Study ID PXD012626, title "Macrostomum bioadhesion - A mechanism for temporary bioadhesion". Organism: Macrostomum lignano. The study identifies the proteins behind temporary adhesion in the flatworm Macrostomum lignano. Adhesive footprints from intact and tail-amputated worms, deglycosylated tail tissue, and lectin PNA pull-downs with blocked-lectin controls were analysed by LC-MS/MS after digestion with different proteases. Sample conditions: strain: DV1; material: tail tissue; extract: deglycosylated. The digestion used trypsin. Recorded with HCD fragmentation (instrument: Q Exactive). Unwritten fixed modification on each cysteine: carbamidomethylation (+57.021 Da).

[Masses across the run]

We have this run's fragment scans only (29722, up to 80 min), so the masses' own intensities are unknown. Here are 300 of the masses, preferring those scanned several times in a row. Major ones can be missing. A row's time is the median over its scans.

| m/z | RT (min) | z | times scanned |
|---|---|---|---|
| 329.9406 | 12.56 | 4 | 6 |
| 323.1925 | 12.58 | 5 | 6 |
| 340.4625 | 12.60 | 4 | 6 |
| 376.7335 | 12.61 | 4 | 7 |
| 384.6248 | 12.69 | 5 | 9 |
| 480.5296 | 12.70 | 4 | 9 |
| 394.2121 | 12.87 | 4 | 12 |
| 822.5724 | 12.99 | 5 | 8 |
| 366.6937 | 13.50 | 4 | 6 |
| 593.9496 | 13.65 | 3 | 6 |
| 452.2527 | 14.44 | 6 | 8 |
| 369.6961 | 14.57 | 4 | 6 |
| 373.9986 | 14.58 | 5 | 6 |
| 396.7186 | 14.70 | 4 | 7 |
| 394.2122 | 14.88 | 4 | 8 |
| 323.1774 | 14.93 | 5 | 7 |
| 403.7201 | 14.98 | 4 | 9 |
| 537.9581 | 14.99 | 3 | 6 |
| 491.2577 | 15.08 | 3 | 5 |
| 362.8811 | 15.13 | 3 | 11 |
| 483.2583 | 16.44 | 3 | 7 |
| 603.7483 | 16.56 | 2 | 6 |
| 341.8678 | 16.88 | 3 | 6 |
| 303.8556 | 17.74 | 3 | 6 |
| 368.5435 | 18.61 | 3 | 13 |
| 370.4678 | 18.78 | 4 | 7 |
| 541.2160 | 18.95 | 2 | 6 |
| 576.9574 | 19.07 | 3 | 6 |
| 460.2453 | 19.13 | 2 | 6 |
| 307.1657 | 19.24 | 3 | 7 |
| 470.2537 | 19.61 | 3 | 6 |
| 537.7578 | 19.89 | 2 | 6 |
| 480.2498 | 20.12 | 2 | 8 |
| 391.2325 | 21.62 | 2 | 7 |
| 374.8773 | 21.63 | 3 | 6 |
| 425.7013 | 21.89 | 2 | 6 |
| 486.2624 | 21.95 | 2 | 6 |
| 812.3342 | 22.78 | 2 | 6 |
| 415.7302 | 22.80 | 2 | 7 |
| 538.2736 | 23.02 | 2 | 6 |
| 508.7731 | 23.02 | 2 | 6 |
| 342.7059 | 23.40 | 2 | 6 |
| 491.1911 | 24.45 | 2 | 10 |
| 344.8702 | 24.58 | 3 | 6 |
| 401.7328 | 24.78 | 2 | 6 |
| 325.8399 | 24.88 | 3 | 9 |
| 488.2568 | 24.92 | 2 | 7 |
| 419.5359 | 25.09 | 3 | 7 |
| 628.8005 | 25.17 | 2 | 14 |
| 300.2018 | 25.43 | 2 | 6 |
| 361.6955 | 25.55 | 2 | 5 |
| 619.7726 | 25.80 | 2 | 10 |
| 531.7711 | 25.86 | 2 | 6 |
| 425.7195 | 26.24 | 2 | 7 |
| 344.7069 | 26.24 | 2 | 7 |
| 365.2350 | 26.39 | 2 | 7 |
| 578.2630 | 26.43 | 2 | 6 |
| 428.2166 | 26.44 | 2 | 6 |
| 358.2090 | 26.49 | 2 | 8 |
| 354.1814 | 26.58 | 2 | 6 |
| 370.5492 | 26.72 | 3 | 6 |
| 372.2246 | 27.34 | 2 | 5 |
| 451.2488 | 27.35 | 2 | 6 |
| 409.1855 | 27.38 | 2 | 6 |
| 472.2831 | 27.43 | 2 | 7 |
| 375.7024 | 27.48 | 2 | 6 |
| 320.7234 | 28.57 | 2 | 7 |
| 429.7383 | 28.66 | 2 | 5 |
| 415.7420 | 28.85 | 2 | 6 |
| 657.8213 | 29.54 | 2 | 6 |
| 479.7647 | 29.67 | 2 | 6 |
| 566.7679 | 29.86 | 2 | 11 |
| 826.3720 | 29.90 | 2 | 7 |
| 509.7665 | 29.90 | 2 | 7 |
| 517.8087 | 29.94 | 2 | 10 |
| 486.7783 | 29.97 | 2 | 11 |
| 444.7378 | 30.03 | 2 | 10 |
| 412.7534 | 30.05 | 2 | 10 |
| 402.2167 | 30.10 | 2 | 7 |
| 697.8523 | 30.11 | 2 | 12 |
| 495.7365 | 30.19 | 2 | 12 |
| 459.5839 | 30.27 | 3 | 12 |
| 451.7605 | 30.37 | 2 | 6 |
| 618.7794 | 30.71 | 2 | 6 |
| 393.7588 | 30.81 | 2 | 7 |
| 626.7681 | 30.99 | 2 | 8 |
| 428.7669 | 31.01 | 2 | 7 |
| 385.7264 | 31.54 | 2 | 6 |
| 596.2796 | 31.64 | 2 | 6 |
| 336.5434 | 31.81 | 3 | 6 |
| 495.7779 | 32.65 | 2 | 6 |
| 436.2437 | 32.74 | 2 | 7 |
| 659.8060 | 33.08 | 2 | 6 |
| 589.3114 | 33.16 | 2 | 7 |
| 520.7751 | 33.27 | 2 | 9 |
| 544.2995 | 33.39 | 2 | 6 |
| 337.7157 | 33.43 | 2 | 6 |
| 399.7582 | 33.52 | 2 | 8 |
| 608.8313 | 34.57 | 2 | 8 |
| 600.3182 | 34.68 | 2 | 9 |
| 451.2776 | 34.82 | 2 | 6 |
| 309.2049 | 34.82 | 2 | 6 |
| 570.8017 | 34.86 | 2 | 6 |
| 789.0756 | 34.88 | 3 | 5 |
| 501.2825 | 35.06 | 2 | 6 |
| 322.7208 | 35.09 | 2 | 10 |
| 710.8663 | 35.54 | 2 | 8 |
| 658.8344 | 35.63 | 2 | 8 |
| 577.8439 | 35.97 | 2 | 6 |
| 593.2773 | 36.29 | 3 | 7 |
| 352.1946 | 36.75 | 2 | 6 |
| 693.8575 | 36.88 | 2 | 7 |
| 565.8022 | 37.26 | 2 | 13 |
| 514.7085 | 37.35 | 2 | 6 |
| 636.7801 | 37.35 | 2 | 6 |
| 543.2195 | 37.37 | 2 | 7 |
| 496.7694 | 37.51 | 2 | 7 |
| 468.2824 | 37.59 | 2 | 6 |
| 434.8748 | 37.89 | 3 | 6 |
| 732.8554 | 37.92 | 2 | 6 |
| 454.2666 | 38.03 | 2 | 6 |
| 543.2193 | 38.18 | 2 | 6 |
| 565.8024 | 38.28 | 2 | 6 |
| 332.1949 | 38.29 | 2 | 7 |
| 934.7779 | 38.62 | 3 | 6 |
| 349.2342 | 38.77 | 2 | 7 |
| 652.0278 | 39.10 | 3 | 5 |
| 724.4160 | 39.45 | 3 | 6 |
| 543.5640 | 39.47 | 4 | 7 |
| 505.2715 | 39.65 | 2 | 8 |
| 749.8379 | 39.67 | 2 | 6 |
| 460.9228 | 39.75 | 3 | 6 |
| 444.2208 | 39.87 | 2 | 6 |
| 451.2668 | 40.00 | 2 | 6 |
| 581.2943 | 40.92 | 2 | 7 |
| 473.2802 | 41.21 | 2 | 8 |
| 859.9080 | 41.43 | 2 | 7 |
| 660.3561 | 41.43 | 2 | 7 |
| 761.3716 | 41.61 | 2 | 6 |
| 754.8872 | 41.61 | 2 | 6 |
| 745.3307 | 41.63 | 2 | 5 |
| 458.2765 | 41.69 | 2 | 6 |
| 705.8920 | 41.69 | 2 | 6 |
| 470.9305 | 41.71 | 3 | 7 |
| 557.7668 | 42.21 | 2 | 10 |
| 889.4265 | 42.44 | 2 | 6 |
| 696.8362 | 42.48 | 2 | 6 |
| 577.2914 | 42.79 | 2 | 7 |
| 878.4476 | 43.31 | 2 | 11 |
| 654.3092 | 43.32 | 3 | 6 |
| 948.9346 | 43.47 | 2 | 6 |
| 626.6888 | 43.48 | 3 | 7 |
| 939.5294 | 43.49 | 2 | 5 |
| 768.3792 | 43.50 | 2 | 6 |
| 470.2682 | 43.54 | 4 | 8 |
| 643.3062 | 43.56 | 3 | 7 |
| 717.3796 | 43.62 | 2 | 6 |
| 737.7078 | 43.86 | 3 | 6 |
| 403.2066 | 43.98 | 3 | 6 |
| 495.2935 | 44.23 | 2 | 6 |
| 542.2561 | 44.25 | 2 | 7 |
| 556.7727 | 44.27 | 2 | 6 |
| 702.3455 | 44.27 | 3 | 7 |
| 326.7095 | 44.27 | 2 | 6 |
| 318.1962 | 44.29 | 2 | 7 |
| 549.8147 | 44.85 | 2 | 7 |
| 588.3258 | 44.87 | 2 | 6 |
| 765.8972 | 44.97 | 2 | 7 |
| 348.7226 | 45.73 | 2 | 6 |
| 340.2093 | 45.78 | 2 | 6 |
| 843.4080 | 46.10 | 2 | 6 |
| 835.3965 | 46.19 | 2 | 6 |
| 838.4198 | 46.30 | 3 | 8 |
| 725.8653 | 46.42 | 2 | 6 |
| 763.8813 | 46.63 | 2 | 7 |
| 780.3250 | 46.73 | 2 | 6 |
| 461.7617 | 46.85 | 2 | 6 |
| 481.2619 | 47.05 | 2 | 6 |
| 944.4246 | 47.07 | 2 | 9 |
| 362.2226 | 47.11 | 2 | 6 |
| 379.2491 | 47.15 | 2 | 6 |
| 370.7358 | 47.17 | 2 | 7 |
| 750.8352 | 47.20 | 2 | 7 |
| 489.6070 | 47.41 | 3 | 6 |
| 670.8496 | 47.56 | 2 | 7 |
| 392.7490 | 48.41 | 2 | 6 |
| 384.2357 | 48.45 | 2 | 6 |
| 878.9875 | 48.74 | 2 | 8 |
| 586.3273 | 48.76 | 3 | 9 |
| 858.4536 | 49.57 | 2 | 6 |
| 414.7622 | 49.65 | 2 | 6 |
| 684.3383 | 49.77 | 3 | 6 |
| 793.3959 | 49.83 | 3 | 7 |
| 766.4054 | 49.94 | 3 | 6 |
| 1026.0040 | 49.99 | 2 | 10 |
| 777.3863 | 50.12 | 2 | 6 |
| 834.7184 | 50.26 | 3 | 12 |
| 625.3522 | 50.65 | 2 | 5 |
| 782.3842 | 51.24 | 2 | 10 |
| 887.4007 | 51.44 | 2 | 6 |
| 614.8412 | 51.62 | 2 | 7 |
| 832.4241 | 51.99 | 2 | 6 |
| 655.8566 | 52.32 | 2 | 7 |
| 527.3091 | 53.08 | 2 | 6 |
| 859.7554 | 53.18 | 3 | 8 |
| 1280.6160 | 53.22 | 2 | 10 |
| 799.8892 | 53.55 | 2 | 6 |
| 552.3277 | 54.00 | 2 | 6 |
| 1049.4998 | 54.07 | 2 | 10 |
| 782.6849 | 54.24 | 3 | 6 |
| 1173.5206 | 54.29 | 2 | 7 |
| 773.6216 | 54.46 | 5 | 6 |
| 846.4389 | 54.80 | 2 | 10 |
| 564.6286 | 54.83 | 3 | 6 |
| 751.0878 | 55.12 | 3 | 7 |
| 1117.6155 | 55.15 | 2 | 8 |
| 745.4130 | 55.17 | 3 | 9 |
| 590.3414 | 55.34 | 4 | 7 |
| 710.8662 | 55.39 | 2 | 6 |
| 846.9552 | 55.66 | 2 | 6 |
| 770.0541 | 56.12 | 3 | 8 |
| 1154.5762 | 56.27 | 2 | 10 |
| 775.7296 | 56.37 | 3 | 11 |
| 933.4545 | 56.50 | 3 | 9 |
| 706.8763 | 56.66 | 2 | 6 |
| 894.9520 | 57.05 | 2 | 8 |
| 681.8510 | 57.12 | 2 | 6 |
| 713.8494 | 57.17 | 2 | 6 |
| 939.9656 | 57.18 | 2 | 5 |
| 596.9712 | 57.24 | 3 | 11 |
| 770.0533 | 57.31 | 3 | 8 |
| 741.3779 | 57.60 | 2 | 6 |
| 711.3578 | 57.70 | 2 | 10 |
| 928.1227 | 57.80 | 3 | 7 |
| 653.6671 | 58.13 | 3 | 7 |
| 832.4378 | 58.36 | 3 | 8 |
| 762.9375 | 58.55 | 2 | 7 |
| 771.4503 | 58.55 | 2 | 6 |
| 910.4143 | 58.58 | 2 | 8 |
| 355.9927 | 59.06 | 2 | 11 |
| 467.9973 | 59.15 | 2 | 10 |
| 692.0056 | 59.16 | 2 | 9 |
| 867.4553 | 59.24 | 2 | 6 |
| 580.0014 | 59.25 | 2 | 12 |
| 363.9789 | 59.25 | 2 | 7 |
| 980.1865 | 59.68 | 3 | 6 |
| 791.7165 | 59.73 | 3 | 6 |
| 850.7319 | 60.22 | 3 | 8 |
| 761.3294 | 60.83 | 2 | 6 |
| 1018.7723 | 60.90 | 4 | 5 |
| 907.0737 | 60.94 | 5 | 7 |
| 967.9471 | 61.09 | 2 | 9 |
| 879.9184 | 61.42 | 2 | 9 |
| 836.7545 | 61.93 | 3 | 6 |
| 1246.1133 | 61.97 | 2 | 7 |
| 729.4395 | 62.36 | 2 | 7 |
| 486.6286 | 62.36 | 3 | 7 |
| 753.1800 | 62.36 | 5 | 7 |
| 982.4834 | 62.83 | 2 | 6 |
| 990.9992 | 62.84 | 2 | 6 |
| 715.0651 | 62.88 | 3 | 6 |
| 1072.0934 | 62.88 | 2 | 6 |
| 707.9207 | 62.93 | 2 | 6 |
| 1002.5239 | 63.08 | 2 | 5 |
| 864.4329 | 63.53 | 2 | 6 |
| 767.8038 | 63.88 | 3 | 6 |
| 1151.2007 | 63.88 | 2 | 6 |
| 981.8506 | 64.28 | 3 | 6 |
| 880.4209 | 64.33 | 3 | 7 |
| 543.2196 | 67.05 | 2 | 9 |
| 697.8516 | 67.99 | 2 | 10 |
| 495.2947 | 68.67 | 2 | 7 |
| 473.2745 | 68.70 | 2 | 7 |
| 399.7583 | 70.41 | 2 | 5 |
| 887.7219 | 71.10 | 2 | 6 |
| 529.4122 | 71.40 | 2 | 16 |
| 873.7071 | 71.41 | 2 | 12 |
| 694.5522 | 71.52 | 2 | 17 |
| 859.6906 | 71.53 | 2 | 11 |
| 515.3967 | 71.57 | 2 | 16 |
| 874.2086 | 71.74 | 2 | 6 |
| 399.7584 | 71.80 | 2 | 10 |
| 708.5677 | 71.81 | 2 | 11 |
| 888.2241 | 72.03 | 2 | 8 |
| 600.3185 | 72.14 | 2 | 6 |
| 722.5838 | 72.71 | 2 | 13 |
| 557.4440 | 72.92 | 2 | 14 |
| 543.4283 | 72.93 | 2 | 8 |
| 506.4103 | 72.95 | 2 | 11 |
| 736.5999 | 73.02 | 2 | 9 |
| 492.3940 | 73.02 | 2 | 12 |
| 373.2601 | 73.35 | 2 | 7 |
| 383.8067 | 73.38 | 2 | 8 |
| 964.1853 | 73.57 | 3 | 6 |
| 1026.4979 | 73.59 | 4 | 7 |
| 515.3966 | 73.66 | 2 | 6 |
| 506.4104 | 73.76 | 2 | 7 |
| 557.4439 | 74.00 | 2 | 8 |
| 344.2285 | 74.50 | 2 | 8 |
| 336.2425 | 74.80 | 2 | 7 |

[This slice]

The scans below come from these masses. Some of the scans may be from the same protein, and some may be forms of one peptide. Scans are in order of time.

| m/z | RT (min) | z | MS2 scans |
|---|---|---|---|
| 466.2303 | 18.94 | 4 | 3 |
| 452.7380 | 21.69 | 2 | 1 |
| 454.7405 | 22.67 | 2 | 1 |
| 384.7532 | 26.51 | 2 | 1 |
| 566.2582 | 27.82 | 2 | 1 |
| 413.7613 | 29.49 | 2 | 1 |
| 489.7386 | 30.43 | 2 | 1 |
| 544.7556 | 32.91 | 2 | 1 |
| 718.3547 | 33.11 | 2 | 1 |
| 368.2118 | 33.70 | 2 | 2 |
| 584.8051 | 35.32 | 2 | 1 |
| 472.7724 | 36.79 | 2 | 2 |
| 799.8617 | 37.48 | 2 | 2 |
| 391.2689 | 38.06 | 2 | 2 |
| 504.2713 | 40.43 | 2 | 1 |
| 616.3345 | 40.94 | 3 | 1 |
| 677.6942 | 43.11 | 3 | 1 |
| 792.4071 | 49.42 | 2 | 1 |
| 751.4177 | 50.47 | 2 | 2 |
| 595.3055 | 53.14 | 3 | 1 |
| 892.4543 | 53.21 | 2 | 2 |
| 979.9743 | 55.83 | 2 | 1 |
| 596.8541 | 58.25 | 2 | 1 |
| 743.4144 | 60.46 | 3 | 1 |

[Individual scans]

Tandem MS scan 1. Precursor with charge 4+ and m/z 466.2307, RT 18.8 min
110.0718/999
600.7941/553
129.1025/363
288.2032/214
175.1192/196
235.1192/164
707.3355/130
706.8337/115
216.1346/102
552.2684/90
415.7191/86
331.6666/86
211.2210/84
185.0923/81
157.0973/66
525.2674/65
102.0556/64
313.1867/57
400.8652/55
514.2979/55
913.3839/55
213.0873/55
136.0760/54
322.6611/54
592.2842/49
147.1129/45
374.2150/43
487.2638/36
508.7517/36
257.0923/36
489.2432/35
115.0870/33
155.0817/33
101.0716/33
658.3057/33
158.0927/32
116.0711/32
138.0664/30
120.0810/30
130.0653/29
Match: HPSKPDPSGECRPEIR (0.99)
Ion assignments: 102.0556 (imm E) | 110.0718 (imm H) | 157.0973 (internal PS-CO) | 158.0927 (y1-NH3) | 175.1192 (y1) | 185.0923 (internal PS) | 213.0873 (internal PD) | 216.1346 (internal SK) | 235.1192 (b2) | 288.2032 (y2) | 313.1867 (internal PSK) | 322.6611 (b6-H2O²⁺) | 331.6666 (b6²⁺) | 400.8652 (y10³⁺) | 415.7191 (y6²⁺) | 508.7517 (y8²⁺) | 514.2979 (y4) | 525.2674 (internal PSKPD) | 552.2684 (y9²⁺) | 592.2842 (y10-NH3²⁺) | 600.7941 (y10²⁺) | 658.3057 (y11²⁺) | 706.8337 (y12²⁺) | 707.3355 (y12²⁺ isotope)

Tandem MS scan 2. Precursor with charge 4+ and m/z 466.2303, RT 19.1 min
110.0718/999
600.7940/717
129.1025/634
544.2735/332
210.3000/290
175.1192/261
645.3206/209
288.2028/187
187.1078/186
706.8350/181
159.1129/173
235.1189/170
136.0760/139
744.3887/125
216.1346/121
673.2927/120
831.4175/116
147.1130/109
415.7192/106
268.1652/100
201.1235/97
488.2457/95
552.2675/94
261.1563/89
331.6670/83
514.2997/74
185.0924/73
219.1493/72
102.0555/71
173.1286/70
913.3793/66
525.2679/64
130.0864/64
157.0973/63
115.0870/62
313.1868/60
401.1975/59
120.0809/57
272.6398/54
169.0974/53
The same precursor as scan 1 and at about the same time. The peaks in common include scan 1's b6²⁺, y1, y2, y4, y6²⁺, y9²⁺, y10²⁺ and y12²⁺.
Match: HPSKPDPSGECRPEIR (0.99)
Ion assignments: 102.0555 (imm E) | 110.0718 (imm H) | 157.0973 (internal PS-CO) | 175.1192 (y1) | 185.0924 (internal PS) | 216.1346 (internal SK) | 235.1189 (b2) | 288.2028 (y2) | 313.1868 (internal PSK) | 331.6670 (b6²⁺) | 415.7192 (y6²⁺) | 514.2997 (y4) | 525.2679 (internal PSKPD) | 552.2675 (y9²⁺) | 600.7940 (y10²⁺) | 706.8350 (y12²⁺)

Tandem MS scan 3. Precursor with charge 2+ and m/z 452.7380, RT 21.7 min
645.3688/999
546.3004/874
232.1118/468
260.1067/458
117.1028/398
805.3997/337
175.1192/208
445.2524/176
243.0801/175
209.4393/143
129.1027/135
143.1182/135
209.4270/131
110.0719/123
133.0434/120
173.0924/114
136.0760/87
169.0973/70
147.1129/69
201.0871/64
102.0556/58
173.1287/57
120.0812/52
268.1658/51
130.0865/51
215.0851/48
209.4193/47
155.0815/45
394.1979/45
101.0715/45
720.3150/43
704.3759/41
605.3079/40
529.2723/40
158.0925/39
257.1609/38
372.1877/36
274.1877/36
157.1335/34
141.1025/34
Match: VCVTGNVR (0.99)
Ion assignments: 133.0434 (imm C(cam)) | 158.0925 (y1-NH3) | 175.1192 (y1) | 232.1118 (a2) | 257.1609 (y2-NH3) | 260.1067 (b2) | 274.1877 (y2) | 372.1877 (internal VTGN) | 394.1979 (y7-H2O²⁺) | 445.2524 (y4) | 529.2723 (y5-NH3) | 546.3004 (y5) | 645.3688 (y6) | 805.3997 (y7)

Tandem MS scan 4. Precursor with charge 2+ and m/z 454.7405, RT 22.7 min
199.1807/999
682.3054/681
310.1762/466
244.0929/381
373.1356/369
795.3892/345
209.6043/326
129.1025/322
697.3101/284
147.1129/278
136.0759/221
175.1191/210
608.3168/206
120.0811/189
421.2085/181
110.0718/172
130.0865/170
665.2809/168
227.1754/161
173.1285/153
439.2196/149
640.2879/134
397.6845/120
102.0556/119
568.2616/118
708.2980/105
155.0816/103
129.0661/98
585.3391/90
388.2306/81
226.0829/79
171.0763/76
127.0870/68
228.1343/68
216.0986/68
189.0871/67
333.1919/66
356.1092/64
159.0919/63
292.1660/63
Match: IINEEYK (0.99)
Ion assignments: 102.0556 (imm E) | 129.1025 (y1-H2O) | 130.0865 (y1-NH3) | 136.0759 (imm Y) | 147.1129 (y1) | 199.1807 (a2) | 216.0986 (internal NE-CO) | 226.0829 (internal NE-H2O) | 227.1754 (b2) | 228.1343 (internal IN) | 244.0929 (internal NE) | 292.1660 (y2-H2O) | 310.1762 (y2) | 373.1356 (internal NEE) | 421.2085 (y3-H2O) | 439.2196 (y3) | 568.2616 (y4) | 665.2809 (y5-NH3) | 682.3054 (y5) | 795.3892 (y6)

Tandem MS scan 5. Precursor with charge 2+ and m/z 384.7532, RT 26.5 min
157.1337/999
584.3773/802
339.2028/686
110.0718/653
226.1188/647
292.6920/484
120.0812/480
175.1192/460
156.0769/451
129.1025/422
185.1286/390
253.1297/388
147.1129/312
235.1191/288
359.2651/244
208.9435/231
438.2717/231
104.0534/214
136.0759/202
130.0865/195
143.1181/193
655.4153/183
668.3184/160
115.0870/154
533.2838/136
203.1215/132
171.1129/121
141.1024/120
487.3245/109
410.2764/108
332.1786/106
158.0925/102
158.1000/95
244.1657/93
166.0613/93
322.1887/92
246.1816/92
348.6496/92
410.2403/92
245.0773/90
Match: IAPQLVK (0.99)
Ion assignments: 129.1025 (y1-H2O) | 130.0865 (y1-NH3) | 147.1129 (y1) | 157.1337 (a2) | 185.1286 (b2) | 244.1657 (y4²⁺) | 246.1816 (y2) | 292.6920 (y5²⁺) | 339.2028 (internal PQL) | 359.2651 (y3) | 410.2403 (b4) | 438.2717 (internal PQLV) | 487.3245 (y4) | 584.3773 (y5) | 655.4153 (y6)

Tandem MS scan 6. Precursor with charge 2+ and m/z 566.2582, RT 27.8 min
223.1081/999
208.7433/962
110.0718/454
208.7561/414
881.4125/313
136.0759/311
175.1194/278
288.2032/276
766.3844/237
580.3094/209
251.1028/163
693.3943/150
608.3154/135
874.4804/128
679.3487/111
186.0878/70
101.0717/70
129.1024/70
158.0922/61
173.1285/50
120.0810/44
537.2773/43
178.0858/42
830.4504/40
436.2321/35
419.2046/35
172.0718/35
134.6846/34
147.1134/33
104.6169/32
Match: SYDSAATNFR (0.99)
Ion assignments: 120.0810 (imm F) | 136.0759 (imm Y) | 158.0922 (y1-NH3) | 175.1194 (y1) | 223.1081 (a2) | 251.1028 (b2) | 419.2046 (y3-NH3) | 436.2321 (y3) | 537.2773 (y4) | 608.3154 (y5) | 679.3487 (y6) | 766.3844 (y7) | 881.4125 (y8)

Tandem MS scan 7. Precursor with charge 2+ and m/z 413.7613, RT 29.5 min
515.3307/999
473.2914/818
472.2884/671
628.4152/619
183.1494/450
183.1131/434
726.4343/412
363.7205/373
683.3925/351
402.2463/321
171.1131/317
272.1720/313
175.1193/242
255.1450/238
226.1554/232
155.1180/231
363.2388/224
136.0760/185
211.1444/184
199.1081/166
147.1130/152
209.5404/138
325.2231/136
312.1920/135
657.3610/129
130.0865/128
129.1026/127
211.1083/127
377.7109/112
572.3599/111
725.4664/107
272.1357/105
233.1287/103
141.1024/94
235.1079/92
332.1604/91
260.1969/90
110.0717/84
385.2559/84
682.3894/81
Match: TPILINR (0.99)
Ion assignments: 171.1131 (a2) | 175.1193 (y1) | 199.1081 (b2) | 272.1357 (y2-NH3) | 312.1920 (b3) | 363.2388 (y6²⁺) | 402.2463 (y3) | 515.3307 (y4) | 628.4152 (y5) | 725.4664 (y6)

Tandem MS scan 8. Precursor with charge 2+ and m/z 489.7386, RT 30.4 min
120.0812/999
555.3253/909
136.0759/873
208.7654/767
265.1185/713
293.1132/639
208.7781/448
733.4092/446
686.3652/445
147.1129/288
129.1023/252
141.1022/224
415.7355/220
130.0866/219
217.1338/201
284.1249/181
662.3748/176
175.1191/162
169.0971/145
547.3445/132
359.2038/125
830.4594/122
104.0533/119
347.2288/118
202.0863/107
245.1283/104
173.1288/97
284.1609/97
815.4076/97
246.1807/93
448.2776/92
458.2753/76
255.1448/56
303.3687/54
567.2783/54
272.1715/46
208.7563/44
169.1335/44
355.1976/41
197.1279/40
Match: YEMPVSPR (0.99)
Ion assignments: 104.0533 (imm M) | 136.0759 (imm Y) | 169.1335 (internal PV-CO) | 175.1191 (y1) | 197.1279 (internal PV) | 255.1448 (y2-NH3) | 265.1185 (a2) | 272.1715 (y2) | 284.1609 (internal PVS) | 293.1132 (b2) | 359.2038 (y3) | 458.2753 (y4) | 555.3253 (y5) | 686.3652 (y6) | 815.4076 (y7)

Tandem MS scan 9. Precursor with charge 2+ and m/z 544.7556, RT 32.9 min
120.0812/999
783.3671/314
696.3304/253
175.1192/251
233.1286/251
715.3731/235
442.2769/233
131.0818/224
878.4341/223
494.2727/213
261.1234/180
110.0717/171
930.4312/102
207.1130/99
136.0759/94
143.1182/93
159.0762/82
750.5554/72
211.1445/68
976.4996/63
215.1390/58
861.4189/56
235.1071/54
Match: SAFSSDTAFR (0.95)
Ion assignments: 120.0812 (imm F) | 131.0818 (a2) | 159.0762 (b2) | 175.1192 (y1) | 207.1130 (internal FS-CO) | 235.1071 (internal FS) | 494.2727 (y4) | 696.3304 (y6) | 783.3671 (y7) | 930.4312 (y8)

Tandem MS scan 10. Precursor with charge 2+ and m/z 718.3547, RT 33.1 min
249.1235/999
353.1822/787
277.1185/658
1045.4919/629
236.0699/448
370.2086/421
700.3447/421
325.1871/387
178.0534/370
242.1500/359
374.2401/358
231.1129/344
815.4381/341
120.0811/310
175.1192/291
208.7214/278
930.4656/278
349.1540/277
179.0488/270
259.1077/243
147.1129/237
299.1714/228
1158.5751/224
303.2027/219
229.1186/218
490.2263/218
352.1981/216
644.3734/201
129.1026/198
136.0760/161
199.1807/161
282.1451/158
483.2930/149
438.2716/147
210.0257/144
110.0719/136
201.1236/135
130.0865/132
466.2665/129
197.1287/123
Match: EFIDDGNGNVAGVK with an M+1 precursor (0.90)
Ion assignments: 120.0811 (imm F) | 129.1026 (y1-H2O) | 130.0865 (y1-NH3) | 147.1129 (y1) | 201.1236 (internal ID-CO) | 229.1186 (internal ID) | 249.1235 (a2) | 259.1077 (b2-H2O) | 277.1185 (b2) | 303.2027 (y3) | 374.2401 (y4) | 644.3734 (y7) | 815.4381 (y9) | 930.4656 (y10) | 1045.4919 (y11) | 1158.5751 (y12)

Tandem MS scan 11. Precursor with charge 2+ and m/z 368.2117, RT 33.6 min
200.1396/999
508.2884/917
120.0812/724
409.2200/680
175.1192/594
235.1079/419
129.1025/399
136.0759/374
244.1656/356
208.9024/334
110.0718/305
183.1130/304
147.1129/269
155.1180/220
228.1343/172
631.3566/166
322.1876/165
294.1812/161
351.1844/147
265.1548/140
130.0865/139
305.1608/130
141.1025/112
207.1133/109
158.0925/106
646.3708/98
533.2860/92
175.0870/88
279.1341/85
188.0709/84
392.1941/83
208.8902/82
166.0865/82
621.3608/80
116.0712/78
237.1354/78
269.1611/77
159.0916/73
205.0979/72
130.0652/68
Match: IGGVSFR (0.25); or LGGVSFR (0.25); or something else (0.50)
Ion assignments for the first candidate: 120.0812 (imm F) | 158.0925 (y1-NH3) | 175.1192 (y1) | 200.1396 (a3) | 207.1133 (internal SF-CO) | 228.1343 (b3) | 235.1079 (internal SF) | 305.1608 (y2-NH3) | 322.1876 (y2) | 392.1941 (y3-NH3) | 409.2200 (y3) | 508.2884 (y4)

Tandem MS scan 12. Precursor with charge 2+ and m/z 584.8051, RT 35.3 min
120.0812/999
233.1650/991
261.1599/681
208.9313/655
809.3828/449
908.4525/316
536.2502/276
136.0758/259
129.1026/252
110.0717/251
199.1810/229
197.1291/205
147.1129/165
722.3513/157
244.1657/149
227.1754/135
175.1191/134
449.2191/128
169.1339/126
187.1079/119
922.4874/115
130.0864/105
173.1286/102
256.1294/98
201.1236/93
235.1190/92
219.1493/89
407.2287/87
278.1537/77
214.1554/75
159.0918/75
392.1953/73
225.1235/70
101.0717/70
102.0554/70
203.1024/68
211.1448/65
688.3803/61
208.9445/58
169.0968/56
Match: LFVSSVSGNMK (0.99)
Ion assignments: 120.0812 (imm F) | 129.1026 (y1-H2O) | 130.0864 (y1-NH3) | 147.1129 (y1) | 169.0968 (internal VS-H2O) | 187.1079 (internal VS) | 233.1650 (a2) | 261.1599 (b2) | 278.1537 (y2) | 392.1953 (y3) | 449.2191 (y4) | 536.2502 (y5) | 722.3513 (y7) | 809.3828 (y8) | 908.4525 (y9)

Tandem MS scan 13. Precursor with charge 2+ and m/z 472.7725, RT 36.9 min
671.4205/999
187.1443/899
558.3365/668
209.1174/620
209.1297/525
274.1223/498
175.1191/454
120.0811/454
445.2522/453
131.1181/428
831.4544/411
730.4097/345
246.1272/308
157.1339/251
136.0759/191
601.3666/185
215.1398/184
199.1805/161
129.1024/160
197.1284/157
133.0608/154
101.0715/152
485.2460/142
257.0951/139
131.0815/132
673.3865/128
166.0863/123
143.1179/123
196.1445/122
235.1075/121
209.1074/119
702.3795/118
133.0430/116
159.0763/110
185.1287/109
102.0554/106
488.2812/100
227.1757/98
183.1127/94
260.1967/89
Match: ICLIGNVR (0.95)
Ion assignments: 133.0430 (imm C(cam)) | 175.1191 (y1) | 246.1272 (a2) | 274.1223 (b2) | 445.2522 (y4) | 558.3365 (y5) | 671.4205 (y6) | 831.4544 (y7)

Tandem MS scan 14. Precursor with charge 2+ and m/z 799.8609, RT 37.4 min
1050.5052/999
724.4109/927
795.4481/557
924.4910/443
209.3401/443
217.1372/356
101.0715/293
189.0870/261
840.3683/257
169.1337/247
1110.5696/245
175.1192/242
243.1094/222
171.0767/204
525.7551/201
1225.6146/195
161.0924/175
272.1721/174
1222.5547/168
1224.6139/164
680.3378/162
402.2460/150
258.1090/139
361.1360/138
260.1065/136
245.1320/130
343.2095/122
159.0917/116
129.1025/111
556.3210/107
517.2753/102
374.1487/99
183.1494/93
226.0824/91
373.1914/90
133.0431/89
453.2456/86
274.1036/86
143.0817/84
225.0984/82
Match: TSSTGDPLCYDLNR (0.99)
Ion assignments: 133.0431 (imm C(cam)) | 161.0924 (a2) | 171.0767 (b2-H2O) | 175.1192 (y1) | 189.0870 (b2) | 258.1090 (b3-H2O) | 274.1036 (internal TGD) | 361.1360 (internal STGD) | 402.2460 (y3) | 517.2753 (y4) | 525.7551 (y8²⁺) | 680.3378 (y5) | 840.3683 (y6) | 1050.5052 (y8) | 1222.5547 (y10)
Another precursor seems to contribute: IMQNWEAPAGGVAPR, 2+, precursor 798.90. Ions: 245.1320 (b2) | 272.1721 (y2) | 343.2095 (y3) | 373.1914 (b3) | 556.3210 (y6) | 724.4109 (y8) | 795.4481 (y9) | 924.4910 (y10) | 1110.5696 (y11) | 1224.6139 (y12)

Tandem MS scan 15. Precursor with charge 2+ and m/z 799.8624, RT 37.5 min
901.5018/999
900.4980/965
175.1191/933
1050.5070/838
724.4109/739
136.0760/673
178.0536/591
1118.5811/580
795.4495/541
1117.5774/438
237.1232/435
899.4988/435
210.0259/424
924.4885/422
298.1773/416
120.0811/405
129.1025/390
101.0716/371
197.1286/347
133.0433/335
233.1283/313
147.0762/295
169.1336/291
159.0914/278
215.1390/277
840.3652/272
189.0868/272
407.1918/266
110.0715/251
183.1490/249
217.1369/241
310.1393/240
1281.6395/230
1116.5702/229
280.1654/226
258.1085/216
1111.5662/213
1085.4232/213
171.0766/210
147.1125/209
Same precursor as scan 14 and at about the same time. Shared peaks include that scan's b2, y1, y6 and y8.
Match: TSSTGDPLCYDLNR (0.90)
Ion assignments: 133.0433 (imm C(cam)) | 136.0760 (imm Y) | 171.0766 (b2-H2O) | 175.1191 (y1) | 189.0868 (b2) | 258.1085 (b3-H2O) | 840.3652 (y6) | 1050.5070 (y8)

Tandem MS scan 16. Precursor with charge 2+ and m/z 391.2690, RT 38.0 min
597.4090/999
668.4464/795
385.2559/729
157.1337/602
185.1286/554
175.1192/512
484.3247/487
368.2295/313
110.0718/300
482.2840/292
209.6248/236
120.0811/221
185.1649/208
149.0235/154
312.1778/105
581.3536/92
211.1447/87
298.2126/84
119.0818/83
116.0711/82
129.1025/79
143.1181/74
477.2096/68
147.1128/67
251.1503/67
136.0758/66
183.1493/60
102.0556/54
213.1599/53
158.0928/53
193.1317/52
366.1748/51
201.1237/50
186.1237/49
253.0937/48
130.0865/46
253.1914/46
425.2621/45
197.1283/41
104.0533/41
Match: IAIVPLR (0.85); or something else (0.15)
Ion assignments: 157.1337 (a2) | 158.0928 (y1-NH3) | 175.1192 (y1) | 183.1493 (internal PL-CO) | 185.1286 (b2) | 185.1649 (internal IV-CO) | 197.1283 (internal VP) | 211.1447 (internal PL) | 213.1599 (internal IV) | 298.2126 (b3) | 368.2295 (y3-NH3) | 385.2559 (y3) | 484.3247 (y4) | 597.4090 (y5) | 668.4464 (y6)

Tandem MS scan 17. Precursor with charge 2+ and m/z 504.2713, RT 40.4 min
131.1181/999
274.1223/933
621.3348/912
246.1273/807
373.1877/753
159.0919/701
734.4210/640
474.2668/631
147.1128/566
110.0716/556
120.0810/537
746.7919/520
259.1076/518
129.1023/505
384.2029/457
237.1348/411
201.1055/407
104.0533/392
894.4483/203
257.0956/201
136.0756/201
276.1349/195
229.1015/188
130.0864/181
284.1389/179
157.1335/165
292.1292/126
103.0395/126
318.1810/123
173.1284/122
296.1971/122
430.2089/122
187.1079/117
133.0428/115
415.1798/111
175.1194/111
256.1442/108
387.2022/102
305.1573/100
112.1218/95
Match: ICLFGGNVK (0.95)
Ion assignments: 120.0810 (imm F) | 129.1023 (y1-H2O) | 130.0864 (y1-NH3) | 133.0428 (imm C(cam)) | 147.1128 (y1) | 246.1273 (a2) | 274.1223 (b2) | 318.1810 (internal LFG) | 387.2022 (b3) | 474.2668 (y5) | 621.3348 (y6) | 734.4210 (y7) | 894.4483 (y8)

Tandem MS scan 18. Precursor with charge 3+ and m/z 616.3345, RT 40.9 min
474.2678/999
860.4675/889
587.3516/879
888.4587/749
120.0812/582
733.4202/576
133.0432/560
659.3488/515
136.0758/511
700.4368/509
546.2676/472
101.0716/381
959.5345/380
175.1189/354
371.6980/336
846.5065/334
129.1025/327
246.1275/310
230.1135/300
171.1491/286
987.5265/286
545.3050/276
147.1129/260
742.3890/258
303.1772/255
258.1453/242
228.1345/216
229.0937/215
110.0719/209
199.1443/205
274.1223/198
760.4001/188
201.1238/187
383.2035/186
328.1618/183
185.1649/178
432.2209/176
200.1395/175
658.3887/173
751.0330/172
Match: RPEYITQVCLIGGNVK (0.99)
Ion assignments: 101.0716 (imm Q) | 129.1025 (y1-H2O) | 133.0432 (imm C(cam)) | 136.0758 (imm Y) | 147.1129 (y1) | 200.1395 (internal QV-CO) | 228.1345 (internal QV) | 229.0937 (internal GGN) | 230.1135 (internal TQ) | 246.1275 (internal CL-CO) | 274.1223 (internal CL) | 328.1618 (internal GGNV) | 371.6980 (b6-H2O²⁺) | 383.2035 (b3) | 474.2678 (y5) | 546.2676 (b4) | 587.3516 (y6) | 659.3488 (b5) | 700.4368 (y7) | 742.3890 (b6-H2O) | 760.4001 (b6) | 860.4675 (y8) | 888.4587 (b7) | 959.5345 (y9) | 987.5265 (b8)

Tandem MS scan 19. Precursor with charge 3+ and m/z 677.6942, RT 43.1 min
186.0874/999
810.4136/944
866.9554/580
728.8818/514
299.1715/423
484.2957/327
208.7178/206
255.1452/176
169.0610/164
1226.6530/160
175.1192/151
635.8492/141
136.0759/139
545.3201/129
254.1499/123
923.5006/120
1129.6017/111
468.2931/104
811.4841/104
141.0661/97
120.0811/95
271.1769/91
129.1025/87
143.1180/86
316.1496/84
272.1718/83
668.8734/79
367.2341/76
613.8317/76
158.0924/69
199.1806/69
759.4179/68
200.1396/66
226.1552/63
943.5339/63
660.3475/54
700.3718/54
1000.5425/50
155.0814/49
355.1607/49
Match: ANILYGETSDRPFVPVPR (0.99)
Ion assignments: 120.0811 (imm F) | 136.0759 (imm Y) | 158.0924 (a2) | 169.0610 (b2-NH3) | 175.1192 (y1) | 186.0874 (b2) | 255.1452 (y2-NH3) | 271.1769 (a3) | 272.1718 (y2) | 299.1715 (b3) | 468.2931 (y4) | 484.2957 (y8²⁺) | 635.8492 (y11²⁺) | 700.3718 (y12²⁺) | 728.8818 (y13²⁺) | 810.4136 (y14²⁺) | 811.4841 (y7) | 866.9554 (y15²⁺) | 923.5006 (y16²⁺)

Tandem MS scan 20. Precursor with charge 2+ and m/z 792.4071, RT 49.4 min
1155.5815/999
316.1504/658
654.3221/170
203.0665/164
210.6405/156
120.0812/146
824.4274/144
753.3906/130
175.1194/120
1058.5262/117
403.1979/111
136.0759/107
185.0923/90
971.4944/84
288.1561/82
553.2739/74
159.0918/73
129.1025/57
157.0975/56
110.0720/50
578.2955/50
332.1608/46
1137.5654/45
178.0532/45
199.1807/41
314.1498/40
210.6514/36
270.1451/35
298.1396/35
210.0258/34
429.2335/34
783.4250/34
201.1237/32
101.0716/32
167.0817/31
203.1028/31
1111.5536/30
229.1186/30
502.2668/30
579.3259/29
Match: SDLLPSFAVTGGTYR (0.99)
Ion assignments: 120.0812 (imm F) | 136.0759 (imm Y) | 157.0975 (internal PS-CO) | 167.0817 (internal PS-H2O) | 175.1194 (y1) | 185.0923 (internal PS) | 201.1237 (internal VT) | 203.0665 (b2) | 229.1186 (internal DL) | 288.1561 (a3) | 298.1396 (b3-H2O) | 314.1498 (internal PSF-H2O) | 316.1504 (b3) | 332.1608 (internal PSF) | 403.1979 (internal PSFA) | 429.2335 (b4) | 502.2668 (internal PSFAV) | 553.2739 (y5) | 578.2955 (y11²⁺) | 654.3221 (y6) | 753.3906 (y7) | 824.4274 (y8) | 971.4944 (y9) | 1058.5262 (y10) | 1137.5654 (y11-H2O) | 1155.5815 (y11)

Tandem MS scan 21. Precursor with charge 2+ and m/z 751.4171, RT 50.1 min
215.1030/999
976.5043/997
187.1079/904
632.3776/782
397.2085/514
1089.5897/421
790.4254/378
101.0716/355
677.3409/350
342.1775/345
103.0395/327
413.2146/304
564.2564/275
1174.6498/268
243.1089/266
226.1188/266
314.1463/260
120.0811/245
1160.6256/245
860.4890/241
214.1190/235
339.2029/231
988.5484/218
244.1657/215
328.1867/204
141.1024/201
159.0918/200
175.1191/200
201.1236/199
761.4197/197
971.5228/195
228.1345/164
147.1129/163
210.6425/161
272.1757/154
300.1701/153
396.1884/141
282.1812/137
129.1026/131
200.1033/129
Match: DVISVQVEPQLFK (0.99)
Ion assignments: 101.0716 (imm Q) | 120.0811 (imm F) | 129.1026 (y1-H2O) | 147.1129 (y1) | 187.1079 (a2) | 215.1030 (b2) | 328.1867 (b3) | 339.2029 (internal PQL) | 397.2085 (b4-H2O) | 632.3776 (y5) | 761.4197 (y6) | 860.4890 (y7) | 971.5228 (y8-NH3) | 988.5484 (y8) | 1174.6498 (y10)

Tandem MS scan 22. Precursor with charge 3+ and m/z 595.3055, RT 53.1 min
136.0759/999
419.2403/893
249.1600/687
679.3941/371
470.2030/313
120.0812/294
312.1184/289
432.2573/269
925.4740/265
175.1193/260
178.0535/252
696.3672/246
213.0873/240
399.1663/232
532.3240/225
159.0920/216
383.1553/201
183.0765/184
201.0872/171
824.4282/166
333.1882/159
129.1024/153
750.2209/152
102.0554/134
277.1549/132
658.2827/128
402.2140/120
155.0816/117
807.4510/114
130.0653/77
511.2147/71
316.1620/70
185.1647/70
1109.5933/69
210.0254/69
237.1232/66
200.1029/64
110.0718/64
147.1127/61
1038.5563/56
Match: YIPDWAITGATYVTGR (0.99)
Ion assignments: 136.0759 (imm Y) | 159.0920 (imm W) | 175.1193 (y1) | 213.0873 (internal PD) | 249.1600 (a2) | 277.1549 (b2) | 316.1620 (y3-NH3) | 333.1882 (y3) | 399.1663 (internal PDW) | 432.2573 (y4) | 470.2030 (internal PDWA) | 696.3672 (y6) | 824.4282 (y8) | 925.4740 (y9) | 1038.5563 (y10) | 1109.5933 (y11)

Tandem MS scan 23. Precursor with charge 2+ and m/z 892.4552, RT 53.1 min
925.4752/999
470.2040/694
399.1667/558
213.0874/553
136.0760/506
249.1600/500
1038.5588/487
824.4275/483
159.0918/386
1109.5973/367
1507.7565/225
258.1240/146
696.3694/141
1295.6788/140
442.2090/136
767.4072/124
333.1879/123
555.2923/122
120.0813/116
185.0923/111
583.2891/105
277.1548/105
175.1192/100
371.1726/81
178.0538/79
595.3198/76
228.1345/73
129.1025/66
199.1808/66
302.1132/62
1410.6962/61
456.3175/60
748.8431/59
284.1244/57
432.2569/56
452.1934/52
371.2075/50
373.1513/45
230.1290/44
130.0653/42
The same neutral mass as scan 22, in a different charge state and at about the same time. Shared peaks include that scan's y1, y3, y4, y6, y8, y9, y10 and y11.
Match: YIPDWAITGATYVTGR (0.99)
Ion assignments: 136.0760 (imm Y) | 159.0918 (imm W) | 175.1192 (y1) | 185.0923 (internal PD-CO) | 213.0874 (internal PD) | 230.1290 (internal WA-CO) | 249.1600 (a2) | 258.1240 (internal WA) | 277.1548 (b2) | 302.1132 (internal DW) | 333.1879 (y3) | 371.2075 (internal WAI) | 373.1513 (internal DWA) | 399.1667 (internal PDW) | 432.2569 (y4) | 470.2040 (internal PDWA) | 583.2891 (internal PDWAI) | 595.3198 (y5) | 696.3694 (y6) | 767.4072 (y7) | 824.4275 (y8) | 925.4752 (y9) | 1038.5588 (y10) | 1109.5973 (y11) | 1295.6788 (y12) | 1410.6962 (y13) | 1507.7565 (y14)

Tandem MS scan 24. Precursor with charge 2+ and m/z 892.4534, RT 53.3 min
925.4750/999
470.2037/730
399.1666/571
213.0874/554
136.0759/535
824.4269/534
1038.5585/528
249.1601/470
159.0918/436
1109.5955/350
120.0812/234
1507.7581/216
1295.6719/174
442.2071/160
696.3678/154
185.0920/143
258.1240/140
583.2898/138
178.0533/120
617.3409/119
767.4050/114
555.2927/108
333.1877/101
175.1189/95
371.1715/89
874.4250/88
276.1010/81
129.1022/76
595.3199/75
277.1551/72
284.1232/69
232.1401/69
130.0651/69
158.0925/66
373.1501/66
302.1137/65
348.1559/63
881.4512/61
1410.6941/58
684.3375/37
The same neutral mass as scan 22, in a different charge state and at about the same time. The peaks in common include that scan's b2, y1, y3, y6, y8, y9, y10 and y11.
Match: YIPDWAITGATYVTGR (0.99)
Ion assignments: 136.0759 (imm Y) | 158.0925 (y1-NH3) | 159.0918 (imm W) | 175.1189 (y1) | 185.0920 (internal PD-CO) | 213.0874 (internal PD) | 232.1401 (y2) | 249.1601 (a2) | 258.1240 (internal WA) | 277.1551 (b2) | 302.1137 (internal DW) | 333.1877 (y3) | 373.1501 (internal DWA) | 399.1666 (internal PDW) | 470.2037 (internal PDWA) | 583.2898 (internal PDWAI) | 595.3199 (y5) | 684.3375 (internal PDWAIT) | 696.3678 (y6) | 767.4050 (y7) | 824.4269 (y8) | 925.4750 (y9) | 1038.5585 (y10) | 1109.5955 (y11) | 1295.6719 (y12) | 1410.6941 (y13) | 1507.7581 (y14)

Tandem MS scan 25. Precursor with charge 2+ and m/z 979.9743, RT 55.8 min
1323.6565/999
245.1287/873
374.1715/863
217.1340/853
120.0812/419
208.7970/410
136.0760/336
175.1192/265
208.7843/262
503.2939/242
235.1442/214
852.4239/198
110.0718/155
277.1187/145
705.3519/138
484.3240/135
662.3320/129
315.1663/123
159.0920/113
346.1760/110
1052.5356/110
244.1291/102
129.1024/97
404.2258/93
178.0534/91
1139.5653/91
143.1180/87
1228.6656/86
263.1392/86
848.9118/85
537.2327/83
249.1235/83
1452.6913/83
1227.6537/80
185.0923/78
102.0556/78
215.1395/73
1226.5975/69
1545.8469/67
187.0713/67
Match: YVPFEPSSSLFSDVTGAR (0.90)
Ion assignments: 102.0556 (imm E) | 120.0812 (imm F) | 136.0760 (imm Y) | 175.1192 (y1) | 185.0923 (internal PS) | 235.1442 (a2) | 245.1287 (b2-H2O) | 249.1235 (internal FE-CO) | 263.1392 (b2) | 277.1187 (internal FE) | 374.1715 (internal PFE) | 404.2258 (y4) | 503.2939 (y5) | 662.3320 (y13²⁺) | 705.3519 (y7) | 848.9118 (y16²⁺) | 852.4239 (y8) | 1052.5356 (y10) | 1139.5653 (y11) | 1226.5975 (y12) | 1323.6565 (y13) | 1452.6913 (y14)

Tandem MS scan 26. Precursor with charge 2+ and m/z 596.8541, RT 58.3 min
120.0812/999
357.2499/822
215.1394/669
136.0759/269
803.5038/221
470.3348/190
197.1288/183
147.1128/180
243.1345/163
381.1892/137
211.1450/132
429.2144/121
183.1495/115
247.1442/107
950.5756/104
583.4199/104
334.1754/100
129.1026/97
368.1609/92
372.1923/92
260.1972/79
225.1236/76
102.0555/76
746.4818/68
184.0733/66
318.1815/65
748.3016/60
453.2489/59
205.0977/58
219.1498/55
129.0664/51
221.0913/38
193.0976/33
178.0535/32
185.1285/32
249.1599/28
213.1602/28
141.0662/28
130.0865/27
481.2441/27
Match: ELFGYILPLK (0.99)
Ion assignments: 102.0555 (a1) | 120.0812 (imm F) | 129.1026 (y1-H2O) | 130.0865 (y1-NH3) | 136.0759 (imm Y) | 147.1128 (y1) | 183.1495 (internal LP-CO) | 193.0976 (internal GY-CO) | 205.0977 (internal FG) | 211.1450 (internal LP) | 215.1394 (a2) | 221.0913 (internal GY) | 225.1236 (b2-H2O) | 243.1345 (b2) | 260.1972 (y2) | 318.1815 (internal LFG) | 334.1754 (internal GYI) | 357.2499 (y3) | 368.1609 (internal FGY) | 372.1923 (b3-H2O) | 429.2144 (b4-H2O) | 470.3348 (y4) | 481.2441 (internal LFGY) | 583.4199 (y5) | 746.4818 (y6) | 803.5038 (y7) | 950.5756 (y8)

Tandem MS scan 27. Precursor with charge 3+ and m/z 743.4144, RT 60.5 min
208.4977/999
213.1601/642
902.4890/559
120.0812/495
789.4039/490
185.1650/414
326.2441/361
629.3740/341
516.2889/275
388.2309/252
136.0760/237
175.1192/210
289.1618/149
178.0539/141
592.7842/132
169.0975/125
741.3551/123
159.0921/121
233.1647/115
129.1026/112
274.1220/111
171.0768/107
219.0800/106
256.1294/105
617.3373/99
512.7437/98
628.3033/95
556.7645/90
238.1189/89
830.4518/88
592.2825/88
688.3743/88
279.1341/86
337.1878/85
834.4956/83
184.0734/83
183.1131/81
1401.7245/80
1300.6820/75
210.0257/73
Match: LVLFPASVTGGNGLLCLQVNR (0.99)
Ion assignments: 120.0812 (imm F) | 169.0975 (internal PA) | 175.1192 (y1) | 185.1650 (a2) | 213.1601 (b2) | 238.1189 (internal PAS-H2O) | 256.1294 (internal PAS) | 274.1220 (internal LC) | 289.1618 (y2) | 326.2441 (b3) | 388.2309 (y3) | 516.2889 (y4) | 629.3740 (y5) | 789.4039 (y6) | 902.4890 (y7) | 1300.6820 (y12) | 1401.7245 (y13)

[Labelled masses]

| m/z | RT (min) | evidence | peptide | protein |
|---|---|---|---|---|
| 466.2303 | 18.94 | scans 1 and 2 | HPSKPDPSGECRPEIR | WD_REPEATS_REGION domain-containing protein (A0A1I8J825) |
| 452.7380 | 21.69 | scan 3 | VCVTGNVR | SEA domain-containing protein (A0A267FWN5) |
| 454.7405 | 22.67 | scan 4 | IINEEYK | WD_REPEATS_REGION domain-containing protein (A0A1I8J825) |
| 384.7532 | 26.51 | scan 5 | IAPQLVK | SEA domain-containing protein (A0A267FWN5) |
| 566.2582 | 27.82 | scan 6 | SYDSAATNFR | SEA domain-containing protein (A0A267FWN5) |
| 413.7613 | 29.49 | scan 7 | TPILINR | SEA domain-containing protein (A0A267FWN5) |
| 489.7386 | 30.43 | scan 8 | YEMPVSPR | SEA domain-containing protein (A0A267FWN5) |
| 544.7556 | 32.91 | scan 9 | SAFSSDTAFR | SEA domain-containing protein (A0A267FWN5) |
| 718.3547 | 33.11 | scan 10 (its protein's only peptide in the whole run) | EFIDDGNGNVAGVK with an M+1 precursor | glutamate synthase (NADH) (A0A267G1G9) (rests on one peptide) |
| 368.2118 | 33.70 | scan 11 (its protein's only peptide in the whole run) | IGGVSFR (only a guess) | glutamate synthase (NADH) (A0A267G1G9), if the peptide is right (rests on one peptide) |
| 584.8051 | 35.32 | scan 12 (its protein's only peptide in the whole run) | LFVSSVSGNMK | Glutaredoxin domain-containing protein (A0A1I8H4K9) (rests on one peptide) |
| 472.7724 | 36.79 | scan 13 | ICLIGNVR | SEA domain-containing protein (A0A267FWN5) |
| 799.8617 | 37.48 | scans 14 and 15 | TSSTGDPLCYDLNR | SEA domain-containing protein (A0A267FWN5) |
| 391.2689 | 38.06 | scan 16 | IAIVPLR | SEA domain-containing protein (A0A267FWN5) |
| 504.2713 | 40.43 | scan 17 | ICLFGGNVK | SEA domain-containing protein (A0A267FWN5) |
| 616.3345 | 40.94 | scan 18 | RPEYITQVCLIGGNVK | SEA domain-containing protein (A0A267FWN5) |
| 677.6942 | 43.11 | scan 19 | ANILYGETSDRPFVPVPR | SEA domain-containing protein (A0A267FWN5) |
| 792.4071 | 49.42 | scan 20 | SDLLPSFAVTGGTYR | SEA domain-containing protein (A0A267FWN5) |
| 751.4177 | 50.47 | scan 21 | DVISVQVEPQLFK | a variant or close relative of SEA domain-containing protein (A0A267FWN5) |
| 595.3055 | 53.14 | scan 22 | YIPDWAITGATYVTGR | SEA domain-containing protein (A0A267FWN5) |
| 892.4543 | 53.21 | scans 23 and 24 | YIPDWAITGATYVTGR | SEA domain-containing protein (A0A267FWN5) |
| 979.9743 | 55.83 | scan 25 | YVPFEPSSSLFSDVTGAR | SEA domain-containing protein (A0A267FWN5) |
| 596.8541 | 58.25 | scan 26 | ELFGYILPLK | SEA domain-containing protein (A0A267FWN5) |
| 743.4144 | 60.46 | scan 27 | LVLFPASVTGGNGLLCLQVNR | SEA domain-containing protein (A0A267FWN5) |

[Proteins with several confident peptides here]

- Scans 1, 2 and 4: 2 peptides of WD_REPEATS_REGION domain-containing protein (A0A1I8J825). These scans cover residues 17-23 and 158-173 of its 1013 residues.
- Scans 3, 5, 6, 7, 8, 9, 13, 14, 15, 16, 17, 18, 19, 20, 21, 22, 23, 24, 25, 26 and 27: 18 peptides of SEA domain-containing protein (BOX15_Mlig028030g3, A0A267FWN5) or of its close relatives.